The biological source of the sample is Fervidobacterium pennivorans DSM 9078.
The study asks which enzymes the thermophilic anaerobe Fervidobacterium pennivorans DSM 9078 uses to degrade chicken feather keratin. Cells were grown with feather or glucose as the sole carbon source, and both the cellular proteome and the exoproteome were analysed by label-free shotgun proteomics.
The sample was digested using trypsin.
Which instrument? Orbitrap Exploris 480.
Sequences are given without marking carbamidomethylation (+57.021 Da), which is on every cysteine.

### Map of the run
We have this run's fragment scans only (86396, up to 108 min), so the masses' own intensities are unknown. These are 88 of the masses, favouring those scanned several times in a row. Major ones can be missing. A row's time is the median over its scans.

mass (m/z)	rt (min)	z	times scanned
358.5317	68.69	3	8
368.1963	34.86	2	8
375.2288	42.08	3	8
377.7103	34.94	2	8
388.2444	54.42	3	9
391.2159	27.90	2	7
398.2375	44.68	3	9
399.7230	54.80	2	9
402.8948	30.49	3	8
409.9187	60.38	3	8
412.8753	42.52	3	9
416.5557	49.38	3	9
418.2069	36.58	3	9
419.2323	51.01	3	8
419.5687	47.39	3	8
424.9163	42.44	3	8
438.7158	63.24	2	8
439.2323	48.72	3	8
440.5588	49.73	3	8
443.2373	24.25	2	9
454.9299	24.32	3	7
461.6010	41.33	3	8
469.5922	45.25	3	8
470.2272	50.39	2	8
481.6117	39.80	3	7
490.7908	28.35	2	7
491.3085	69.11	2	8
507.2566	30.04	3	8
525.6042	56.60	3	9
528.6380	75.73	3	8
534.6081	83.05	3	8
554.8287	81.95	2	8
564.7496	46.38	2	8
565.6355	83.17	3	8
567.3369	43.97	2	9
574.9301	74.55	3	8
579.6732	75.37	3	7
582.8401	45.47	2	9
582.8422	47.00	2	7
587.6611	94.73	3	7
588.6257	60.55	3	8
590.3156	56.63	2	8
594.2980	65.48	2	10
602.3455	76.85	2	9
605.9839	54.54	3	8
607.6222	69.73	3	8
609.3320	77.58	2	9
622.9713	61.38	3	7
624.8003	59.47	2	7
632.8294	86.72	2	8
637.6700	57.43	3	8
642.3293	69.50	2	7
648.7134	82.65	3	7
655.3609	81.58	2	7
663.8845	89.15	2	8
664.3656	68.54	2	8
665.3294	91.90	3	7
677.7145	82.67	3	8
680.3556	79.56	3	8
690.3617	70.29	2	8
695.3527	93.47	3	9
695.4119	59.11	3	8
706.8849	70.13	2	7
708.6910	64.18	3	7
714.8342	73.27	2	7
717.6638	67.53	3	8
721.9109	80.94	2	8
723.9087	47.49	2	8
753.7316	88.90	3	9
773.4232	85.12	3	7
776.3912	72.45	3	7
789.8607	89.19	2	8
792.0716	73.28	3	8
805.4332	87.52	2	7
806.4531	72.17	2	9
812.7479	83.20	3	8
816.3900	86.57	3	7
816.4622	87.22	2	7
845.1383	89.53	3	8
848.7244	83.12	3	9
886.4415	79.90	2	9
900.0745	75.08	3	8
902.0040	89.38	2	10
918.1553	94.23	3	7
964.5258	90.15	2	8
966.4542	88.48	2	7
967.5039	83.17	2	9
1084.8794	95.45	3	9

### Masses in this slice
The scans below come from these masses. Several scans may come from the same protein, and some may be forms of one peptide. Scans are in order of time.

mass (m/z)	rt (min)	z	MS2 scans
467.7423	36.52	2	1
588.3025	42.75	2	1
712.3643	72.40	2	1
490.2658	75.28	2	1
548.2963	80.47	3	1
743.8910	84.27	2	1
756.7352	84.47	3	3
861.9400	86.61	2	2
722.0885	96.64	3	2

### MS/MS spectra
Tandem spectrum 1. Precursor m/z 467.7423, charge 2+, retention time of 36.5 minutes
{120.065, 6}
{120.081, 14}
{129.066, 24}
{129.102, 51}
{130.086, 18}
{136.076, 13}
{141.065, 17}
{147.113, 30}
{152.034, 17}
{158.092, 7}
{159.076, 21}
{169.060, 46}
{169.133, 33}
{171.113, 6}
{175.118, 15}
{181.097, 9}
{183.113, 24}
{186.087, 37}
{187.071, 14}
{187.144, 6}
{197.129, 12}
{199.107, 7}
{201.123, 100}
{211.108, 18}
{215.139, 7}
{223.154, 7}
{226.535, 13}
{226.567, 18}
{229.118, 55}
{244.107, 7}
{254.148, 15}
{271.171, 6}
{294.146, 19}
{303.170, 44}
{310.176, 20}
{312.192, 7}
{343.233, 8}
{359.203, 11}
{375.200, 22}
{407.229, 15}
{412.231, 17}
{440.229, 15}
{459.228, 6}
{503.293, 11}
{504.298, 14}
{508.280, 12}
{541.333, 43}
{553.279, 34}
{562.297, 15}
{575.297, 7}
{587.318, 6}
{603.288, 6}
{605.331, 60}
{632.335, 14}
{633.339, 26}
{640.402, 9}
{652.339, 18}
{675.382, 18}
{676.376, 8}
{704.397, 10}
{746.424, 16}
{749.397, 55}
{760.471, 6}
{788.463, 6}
Fragment assignments: y1 +K = 147.113; y2 +Y = 310.176; y4 +GW = 553.279; y5 +V = 652.339; y6 +P = 749.397; y6^2 = 375.200; b2 +GQ = 186.087; y1-H2O = 129.102; y1-NH3 = 130.086; b2-NH3 = 169.060; a2 = 158.092; prec-NH3^2 = 459.228; PVG internal = 254.148; PVGW internal = 440.229; PVGWY internal = 603.288; Y immonium = 136.076
Plausible peptides:
* GQPVGWYK (99%)
Likely co-fragmented peptide: EVVPTLM[+15.9949]K (2+), giving b2 = 229.118; y2 = 294.146; y3 = 407.229; y4 = 508.280; y5 = 605.331; y6 = 704.397

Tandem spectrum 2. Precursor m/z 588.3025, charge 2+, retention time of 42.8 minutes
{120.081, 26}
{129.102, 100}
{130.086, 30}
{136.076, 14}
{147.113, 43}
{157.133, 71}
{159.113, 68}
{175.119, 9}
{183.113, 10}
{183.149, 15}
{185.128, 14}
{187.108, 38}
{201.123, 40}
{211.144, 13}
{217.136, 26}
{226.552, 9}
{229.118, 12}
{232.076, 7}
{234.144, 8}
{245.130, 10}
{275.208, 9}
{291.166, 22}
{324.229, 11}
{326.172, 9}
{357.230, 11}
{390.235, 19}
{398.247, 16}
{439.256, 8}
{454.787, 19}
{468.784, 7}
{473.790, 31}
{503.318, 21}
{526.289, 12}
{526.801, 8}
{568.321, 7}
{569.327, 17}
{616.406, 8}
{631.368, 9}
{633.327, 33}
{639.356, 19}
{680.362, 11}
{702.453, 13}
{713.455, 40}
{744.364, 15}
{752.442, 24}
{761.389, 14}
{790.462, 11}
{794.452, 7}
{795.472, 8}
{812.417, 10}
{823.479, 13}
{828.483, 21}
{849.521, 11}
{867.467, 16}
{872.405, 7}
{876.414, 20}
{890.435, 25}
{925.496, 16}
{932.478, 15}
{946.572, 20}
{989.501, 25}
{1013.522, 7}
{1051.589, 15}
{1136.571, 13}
Fragment assignments: y1 +K = 147.113; y5 = 633.327; y6 +Q = 761.389; y7 +D = 876.414; y8 +L = 989.501; b2 +SV = 187.108; y1-H2O = 129.102; y1-NH3 = 130.086; y5-CH4SO = 569.327; y6-NH3 = 744.364; y7-CH4SO = 812.417; y8-CH4SO = 925.496; a2 = 159.113
Plausible peptides:
* SVLDQPEM[+15.9949]LK (99%)

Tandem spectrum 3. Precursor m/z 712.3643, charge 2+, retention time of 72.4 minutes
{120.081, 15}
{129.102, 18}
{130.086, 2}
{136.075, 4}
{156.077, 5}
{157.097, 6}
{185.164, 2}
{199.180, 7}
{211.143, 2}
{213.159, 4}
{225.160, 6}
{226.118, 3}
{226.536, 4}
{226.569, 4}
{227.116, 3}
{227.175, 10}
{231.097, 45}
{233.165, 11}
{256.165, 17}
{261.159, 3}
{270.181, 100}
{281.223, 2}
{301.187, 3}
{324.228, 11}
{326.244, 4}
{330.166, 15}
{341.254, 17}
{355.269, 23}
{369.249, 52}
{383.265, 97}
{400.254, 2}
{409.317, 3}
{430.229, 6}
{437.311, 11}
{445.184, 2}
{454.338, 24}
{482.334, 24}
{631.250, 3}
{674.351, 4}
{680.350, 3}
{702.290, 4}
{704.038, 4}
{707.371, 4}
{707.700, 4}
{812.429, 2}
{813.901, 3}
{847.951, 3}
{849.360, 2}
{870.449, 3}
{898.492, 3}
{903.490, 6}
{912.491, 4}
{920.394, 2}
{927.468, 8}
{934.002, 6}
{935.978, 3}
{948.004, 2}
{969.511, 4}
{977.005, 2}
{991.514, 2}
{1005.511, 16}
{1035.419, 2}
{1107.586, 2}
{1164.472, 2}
Fragment assignments: y3 +GPK = 301.187; y4 +V = 400.254; y9 = 903.490; y11 +GF = 1107.586; y1-H2O = 129.102; y1-NH3 = 130.086; F immonium = 120.081
Plausible peptides:
* TTNGFGGFEIVGPK (90%)

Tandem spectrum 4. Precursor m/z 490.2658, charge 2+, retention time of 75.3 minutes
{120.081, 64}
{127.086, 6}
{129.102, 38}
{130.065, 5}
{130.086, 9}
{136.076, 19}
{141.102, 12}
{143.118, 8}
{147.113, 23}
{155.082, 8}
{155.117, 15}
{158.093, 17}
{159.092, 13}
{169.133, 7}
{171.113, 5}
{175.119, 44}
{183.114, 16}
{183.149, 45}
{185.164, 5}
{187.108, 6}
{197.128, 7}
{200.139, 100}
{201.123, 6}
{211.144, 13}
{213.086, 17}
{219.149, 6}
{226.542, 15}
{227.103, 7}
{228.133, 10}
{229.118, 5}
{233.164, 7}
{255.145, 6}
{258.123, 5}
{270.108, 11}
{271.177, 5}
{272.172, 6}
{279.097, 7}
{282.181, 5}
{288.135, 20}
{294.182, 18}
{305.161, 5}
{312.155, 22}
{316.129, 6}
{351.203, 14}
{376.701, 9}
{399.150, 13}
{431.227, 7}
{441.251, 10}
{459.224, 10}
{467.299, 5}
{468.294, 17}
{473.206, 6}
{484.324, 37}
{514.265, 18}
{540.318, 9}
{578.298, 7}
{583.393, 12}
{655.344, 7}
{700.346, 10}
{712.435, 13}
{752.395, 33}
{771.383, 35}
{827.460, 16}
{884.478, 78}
Fragment assignments: y1 +K = 147.113; y2 +F = 294.182; y3 +F = 441.251; y4 +V = 540.318; y5 +D = 655.344; y6 +P = 752.395; y6^2 = 376.701; b2 +NI = 228.133; y1-H2O = 129.102; y1-NH3 = 130.086; a2 = 200.139; PDV internal = 312.155; PDVF internal = 459.224; F immonium = 120.081
Plausible peptides:
* NIPDVFFK (99%)

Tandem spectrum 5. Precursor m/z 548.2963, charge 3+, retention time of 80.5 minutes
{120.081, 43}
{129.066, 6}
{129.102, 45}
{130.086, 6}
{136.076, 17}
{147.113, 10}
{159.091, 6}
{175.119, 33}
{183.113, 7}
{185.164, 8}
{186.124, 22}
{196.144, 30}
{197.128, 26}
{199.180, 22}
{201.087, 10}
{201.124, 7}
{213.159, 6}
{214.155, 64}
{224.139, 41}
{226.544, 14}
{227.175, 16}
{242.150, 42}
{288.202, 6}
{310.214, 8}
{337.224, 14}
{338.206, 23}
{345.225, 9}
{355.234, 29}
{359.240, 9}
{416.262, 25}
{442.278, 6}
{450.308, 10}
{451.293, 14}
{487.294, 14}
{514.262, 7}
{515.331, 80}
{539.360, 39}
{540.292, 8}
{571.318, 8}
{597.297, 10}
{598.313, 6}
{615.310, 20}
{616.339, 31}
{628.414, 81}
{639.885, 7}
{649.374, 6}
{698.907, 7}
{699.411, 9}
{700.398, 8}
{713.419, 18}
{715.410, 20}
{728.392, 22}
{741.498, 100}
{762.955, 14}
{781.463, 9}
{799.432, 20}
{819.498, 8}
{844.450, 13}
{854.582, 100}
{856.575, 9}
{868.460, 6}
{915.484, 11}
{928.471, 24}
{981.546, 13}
Fragment assignments: y1 +R = 175.119; y2 +L = 288.202; y3 +A = 359.240; y4 +Q = 487.294; y5 +E = 616.339; y6 +V = 715.410; y7 +E = 844.450; y8 +A = 915.484; b4 = 514.262; b5 +T = 615.310; b6 +L = 728.392; b7 +A = 799.432; b8 +E = 928.471; b5-H2O = 597.297; a6 = 700.398
Plausible peptides:
* RIDETLAEVEQALR (99%)
Likely co-fragmented peptide: QLILIVAAVR (2+), giving b2 = 242.150; y3 = 345.225; b3 = 355.234; y4 = 416.262; y5 = 515.331; y6 = 628.414; y7 = 741.498; y8 = 854.582

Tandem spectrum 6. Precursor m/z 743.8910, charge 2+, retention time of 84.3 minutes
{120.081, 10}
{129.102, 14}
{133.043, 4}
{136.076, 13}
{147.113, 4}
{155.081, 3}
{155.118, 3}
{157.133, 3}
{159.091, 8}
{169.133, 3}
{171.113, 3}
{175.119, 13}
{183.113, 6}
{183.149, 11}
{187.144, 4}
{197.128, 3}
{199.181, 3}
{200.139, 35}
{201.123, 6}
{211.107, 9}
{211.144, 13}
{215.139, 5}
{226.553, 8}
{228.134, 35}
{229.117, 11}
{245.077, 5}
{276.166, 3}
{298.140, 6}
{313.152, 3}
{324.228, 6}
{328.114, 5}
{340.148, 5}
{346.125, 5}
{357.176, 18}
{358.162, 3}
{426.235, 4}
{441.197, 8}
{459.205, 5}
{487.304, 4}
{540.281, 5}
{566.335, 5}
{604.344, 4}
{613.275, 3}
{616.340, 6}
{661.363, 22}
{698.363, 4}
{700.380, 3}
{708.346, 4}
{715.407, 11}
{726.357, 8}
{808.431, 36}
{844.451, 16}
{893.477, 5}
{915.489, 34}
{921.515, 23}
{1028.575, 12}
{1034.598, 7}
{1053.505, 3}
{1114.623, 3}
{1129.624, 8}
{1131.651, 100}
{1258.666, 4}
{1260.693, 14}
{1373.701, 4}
Against scan 5, this peptide measures about 156.10 Da lighter. Recurring here: scan 5's y1, y4, y5, y6, y7 and y8. Moved by the same mass: that scan's b4 to 358.162 (b3 here), b5 to 459.205 (b4 here).
Fragment assignments: y1 +R = 175.119; y4 +QAL = 487.304; y5 +E = 616.340; y6 +V = 715.407; y7 +E = 844.451; y8 +A = 915.489; y9 +L = 1028.575; y10 +T = 1129.624; y11 +E = 1258.666; y12 +D = 1373.701; b2 +ID = 229.117; b3 +E = 358.162; b4 +T = 459.205; b2-H2O = 211.107; b3-H2O = 340.148; b4-H2O = 441.197; a2 = 201.123; DET-H2O internal = 328.114; DET internal = 346.125
Plausible peptides:
* IDETLAEVEQALR (99%)
Likely co-fragmented peptide: NLEPLLFGSQITR (2+), giving b2 = 228.134; y2 = 276.166; b3 = 357.176; y5 = 604.344; y6 = 661.363; y7 = 808.431; y8 = 921.515; y9 = 1034.598; y10 = 1131.651; y11 = 1260.693

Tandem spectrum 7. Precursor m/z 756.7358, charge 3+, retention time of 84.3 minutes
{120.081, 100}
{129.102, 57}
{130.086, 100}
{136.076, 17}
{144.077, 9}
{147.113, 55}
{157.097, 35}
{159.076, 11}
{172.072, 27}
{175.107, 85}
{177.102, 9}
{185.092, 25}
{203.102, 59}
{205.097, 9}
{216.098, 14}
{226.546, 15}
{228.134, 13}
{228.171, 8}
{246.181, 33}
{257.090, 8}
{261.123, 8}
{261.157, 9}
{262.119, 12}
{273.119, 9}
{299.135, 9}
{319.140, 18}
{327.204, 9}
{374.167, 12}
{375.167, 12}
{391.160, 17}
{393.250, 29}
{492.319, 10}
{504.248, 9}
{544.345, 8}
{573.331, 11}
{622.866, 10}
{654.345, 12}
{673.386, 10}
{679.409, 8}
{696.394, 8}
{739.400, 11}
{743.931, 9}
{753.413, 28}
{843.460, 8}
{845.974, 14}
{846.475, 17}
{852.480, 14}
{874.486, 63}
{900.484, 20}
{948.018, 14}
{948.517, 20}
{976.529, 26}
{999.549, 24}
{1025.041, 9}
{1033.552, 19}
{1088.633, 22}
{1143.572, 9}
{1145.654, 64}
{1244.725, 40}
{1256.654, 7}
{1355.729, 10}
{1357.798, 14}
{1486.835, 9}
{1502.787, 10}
Fragment assignments: y1 +K = 147.113; y2 +V = 246.181; y3 +F = 393.250; y4 +V = 492.319; y9 = 1088.633; y10 +G = 1145.654; y10^2 = 573.331; y11 +V = 1244.725; y11^2 = 622.866; y12 +I = 1357.798; y12^2 = 679.409; y13^2 +E = 743.931; y15^2 +GF = 845.974; y16^2 +G = 874.486; y17^2 +F = 948.018; y18^2 +G = 976.529; y19^2 +N = 1033.552; b2 +TT = 203.102; b4 +NG = 374.167; y1-H2O = 129.102; y1-NH3 = 130.086; y2-H2O = 228.171; y19-NH3^2 = 1025.041; b2-H2O = 185.092; b3-H2O = 299.135; a2 = 175.107; NG-CO internal = 144.077; VG internal = 157.097; NG internal = 172.072; GF-CO internal = 177.102; GF internal = 205.097; TN internal = 216.098; GFG internal = 262.119; TNG internal = 273.119; NGF internal = 319.140; GGFE internal = 391.160; PKEEIV internal = 696.394; F immonium = 120.081; y15^2 iso1 = 846.475; y17^2 iso1 = 948.517
Plausible peptides:
* TTNGFGGFEIVGPKEEIVFVK (99%)

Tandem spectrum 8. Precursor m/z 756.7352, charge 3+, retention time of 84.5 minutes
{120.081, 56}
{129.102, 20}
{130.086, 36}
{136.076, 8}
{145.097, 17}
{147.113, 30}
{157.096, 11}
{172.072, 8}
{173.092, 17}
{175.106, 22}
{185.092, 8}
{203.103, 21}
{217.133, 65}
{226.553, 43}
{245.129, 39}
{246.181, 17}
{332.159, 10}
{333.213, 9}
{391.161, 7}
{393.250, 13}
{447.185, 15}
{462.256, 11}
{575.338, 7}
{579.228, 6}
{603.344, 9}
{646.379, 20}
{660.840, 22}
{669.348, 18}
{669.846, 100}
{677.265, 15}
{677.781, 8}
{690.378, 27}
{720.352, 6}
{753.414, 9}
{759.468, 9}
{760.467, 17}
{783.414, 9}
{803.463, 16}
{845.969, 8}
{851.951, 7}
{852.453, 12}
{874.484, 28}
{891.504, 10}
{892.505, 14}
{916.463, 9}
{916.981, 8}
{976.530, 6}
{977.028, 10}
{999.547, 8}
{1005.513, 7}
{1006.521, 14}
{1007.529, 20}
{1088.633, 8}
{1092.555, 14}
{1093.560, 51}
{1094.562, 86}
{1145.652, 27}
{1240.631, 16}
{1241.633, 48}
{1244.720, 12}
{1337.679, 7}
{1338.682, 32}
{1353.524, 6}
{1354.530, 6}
Same precursor as scan 7 and at about the same time. The peaks in common include scan 7's y2, y3, y9, y10, y11, y15^2, y16^2 and y18^2.
Fragment assignments: y1 +K = 147.113; y2 +V = 246.181; y3 +F = 393.250; y9 = 1088.633; y10 +G = 1145.652; y11 +V = 1244.720; y15^2 = 845.969; y16^2 +G = 874.484; y18^2 +GF = 976.530; b2 +TT = 203.103; y1-H2O = 129.102; y1-NH3 = 130.086; b2-H2O = 185.092; a2 = 175.106; GGFE internal = 391.161; F immonium = 120.081; y18^2 iso1 = 977.028
Plausible peptides:
* TTNGFGGFEIVGPKEEIVFVK (99%)

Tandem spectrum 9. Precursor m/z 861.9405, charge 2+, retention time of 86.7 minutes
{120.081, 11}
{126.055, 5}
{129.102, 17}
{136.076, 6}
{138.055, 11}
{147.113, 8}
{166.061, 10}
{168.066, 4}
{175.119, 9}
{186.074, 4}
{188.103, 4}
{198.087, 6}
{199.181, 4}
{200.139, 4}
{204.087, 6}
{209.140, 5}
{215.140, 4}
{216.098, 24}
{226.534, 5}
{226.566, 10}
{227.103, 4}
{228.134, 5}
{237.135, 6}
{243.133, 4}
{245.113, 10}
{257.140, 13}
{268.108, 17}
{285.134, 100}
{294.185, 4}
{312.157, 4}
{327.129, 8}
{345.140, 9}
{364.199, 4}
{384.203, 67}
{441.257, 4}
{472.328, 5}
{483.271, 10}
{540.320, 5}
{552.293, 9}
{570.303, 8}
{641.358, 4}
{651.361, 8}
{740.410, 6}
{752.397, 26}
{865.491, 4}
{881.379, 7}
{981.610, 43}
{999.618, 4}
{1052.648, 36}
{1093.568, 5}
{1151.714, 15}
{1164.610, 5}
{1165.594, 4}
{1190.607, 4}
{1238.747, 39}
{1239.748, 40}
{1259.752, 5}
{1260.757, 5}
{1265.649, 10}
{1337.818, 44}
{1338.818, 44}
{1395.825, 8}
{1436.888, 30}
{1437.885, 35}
Against scan 4, the neutral mass is about 743.35 Da heavier. Recurring here: scan 4's y1, y2, y3, y4 and y6.
Fragment assignments: y1 +K = 147.113; y2 +F = 294.185; y3 +F = 441.257; y4 +V = 540.320; y6 +PD = 752.397; y7 +I = 865.491; y9 +NN = 1093.568; y10 +A = 1164.610; y11 +T = 1265.649; b2 +NT = 216.098; b3 +E = 345.140; y1-H2O = 129.102; b2-H2O = 198.087; b3-H2O = 327.129; a2 = 188.103; F immonium = 120.081
Plausible peptides:
* NTEITANNIPDVFFK (90%)

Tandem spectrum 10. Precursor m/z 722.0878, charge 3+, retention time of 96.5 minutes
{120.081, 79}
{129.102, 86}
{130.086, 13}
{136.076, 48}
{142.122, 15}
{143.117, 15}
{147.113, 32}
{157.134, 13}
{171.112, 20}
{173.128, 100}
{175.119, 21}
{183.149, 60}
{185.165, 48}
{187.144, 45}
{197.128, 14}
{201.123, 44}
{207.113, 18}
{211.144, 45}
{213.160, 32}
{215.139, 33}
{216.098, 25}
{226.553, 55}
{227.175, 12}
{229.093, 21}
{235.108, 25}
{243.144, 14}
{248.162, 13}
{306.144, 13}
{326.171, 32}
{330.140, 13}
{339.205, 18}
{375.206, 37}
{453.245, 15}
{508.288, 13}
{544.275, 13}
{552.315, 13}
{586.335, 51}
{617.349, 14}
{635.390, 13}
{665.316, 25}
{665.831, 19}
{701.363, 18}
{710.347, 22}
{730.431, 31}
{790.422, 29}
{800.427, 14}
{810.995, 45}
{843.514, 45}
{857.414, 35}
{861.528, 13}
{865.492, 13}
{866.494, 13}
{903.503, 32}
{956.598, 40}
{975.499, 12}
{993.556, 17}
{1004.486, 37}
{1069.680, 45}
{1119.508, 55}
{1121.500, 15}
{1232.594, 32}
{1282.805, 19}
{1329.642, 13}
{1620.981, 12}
Fragment assignments: y1 +K = 147.113; y3 +PM = 375.206; y5 +NK = 617.349; y6 +L = 730.431; y7 +L = 843.514; y8 +I = 956.598; y9 +L = 1069.680; y11 +NV = 1282.805; y14 +PLQ = 1620.981; y14^2 = 810.995; y15^2 +T = 861.528; b2 +IT = 215.139; b5 +NNT = 544.275; y1-H2O = 129.102; y1-NH3 = 130.086; b2-H2O = 197.128; a2 = 187.144; TNN internal = 330.140; PLQ internal = 339.205; PLQN internal = 453.245; PLQNV internal = 552.315
Plausible peptides:
* ITNNTPLQNVLILLNKPMK (99%)

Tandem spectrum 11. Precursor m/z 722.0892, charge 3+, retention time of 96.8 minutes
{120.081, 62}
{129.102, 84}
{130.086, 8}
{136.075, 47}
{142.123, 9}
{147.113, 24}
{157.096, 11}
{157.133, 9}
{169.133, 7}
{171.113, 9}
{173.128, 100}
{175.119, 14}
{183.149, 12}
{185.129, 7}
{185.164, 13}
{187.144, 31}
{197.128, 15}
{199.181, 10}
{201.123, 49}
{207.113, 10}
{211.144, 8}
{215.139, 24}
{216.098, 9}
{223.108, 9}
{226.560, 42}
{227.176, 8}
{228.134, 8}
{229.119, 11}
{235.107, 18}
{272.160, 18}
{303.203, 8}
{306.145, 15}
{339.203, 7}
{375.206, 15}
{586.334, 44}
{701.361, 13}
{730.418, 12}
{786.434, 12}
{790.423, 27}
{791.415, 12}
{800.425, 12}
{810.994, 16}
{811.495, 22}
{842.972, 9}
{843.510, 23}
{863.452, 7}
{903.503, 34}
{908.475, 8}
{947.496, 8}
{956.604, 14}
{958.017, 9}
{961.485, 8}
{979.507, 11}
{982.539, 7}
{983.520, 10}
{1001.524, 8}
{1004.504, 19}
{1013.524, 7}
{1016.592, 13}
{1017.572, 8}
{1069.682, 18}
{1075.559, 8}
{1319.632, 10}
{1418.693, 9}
Same precursor as scan 10 and at about the same time. Shared peaks include scan 10's b2, y1, y3, y6, y7, y8, y9 and y14^2.
Fragment assignments: y1 +K = 147.113; y3 +PM = 375.206; y6 +LNK = 730.418; y7 +L = 843.510; y8 +I = 956.604; y9 +L = 1069.682; y14^2 = 810.994; b2 +IT = 215.139; y1-H2O = 129.102; y1-NH3 = 130.086; y18-NH3^2 = 1017.572; b2-H2O = 197.128; a2 = 187.144; y14^2 iso1 = 811.495
Plausible peptides:
* ITNNTPLQNVLILLNKPMK (90%)
Likely co-fragmented peptide: SIAYAIKVDEAGFVDPWGVK (3+), giving b2 = 201.123; b3 = 272.160; y3 = 303.203; y5 = 586.334; y6 = 701.361; y7 = 800.425; y8 = 947.496; y10 = 1075.559; y12 = 1319.632; y13 = 1418.693

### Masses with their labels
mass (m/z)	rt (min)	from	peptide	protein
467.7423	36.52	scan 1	GQPVGWYK	CRISPR-associated protein, Cmr1 family (H9UDL2)
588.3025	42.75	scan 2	SVLDQPEM[+15.9949]LK	CRISPR-associated protein, Cmr1 family (H9UDL2)
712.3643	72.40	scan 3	TTNGFGGFEIVGPK	CRISPR-associated protein, Cmr1 family (H9UDL2)
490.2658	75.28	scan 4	NIPDVFFK	CRISPR-associated protein, Cmr1 family (H9UDL2)
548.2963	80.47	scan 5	RIDETLAEVEQALR	CRISPR-associated protein, Cmr1 family (H9UDL2)
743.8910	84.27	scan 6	IDETLAEVEQALR	CRISPR-associated protein, Cmr1 family (H9UDL2)
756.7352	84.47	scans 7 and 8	TTNGFGGFEIVGPKEEIVFVK	CRISPR-associated protein, Cmr1 family (H9UDL2)
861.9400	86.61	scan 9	NTEITANNIPDVFFK	CRISPR-associated protein, Cmr1 family (H9UDL2)
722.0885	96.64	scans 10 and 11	ITNNTPLQNVLILLNKPMK	CRISPR-associated protein, Cmr1 family (H9UDL2)

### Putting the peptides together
- Scans 1, 2, 3, 4, 5, 6, 7, 8, 9, 10 and 11: 9 peptides of CRISPR-associated protein, Cmr1 family (Ferpe_1537, H9UDL2). These scans cover residues 186-206, 217-230, 238-256, 273-287, 297-304 and 326-335 of its 465 residues.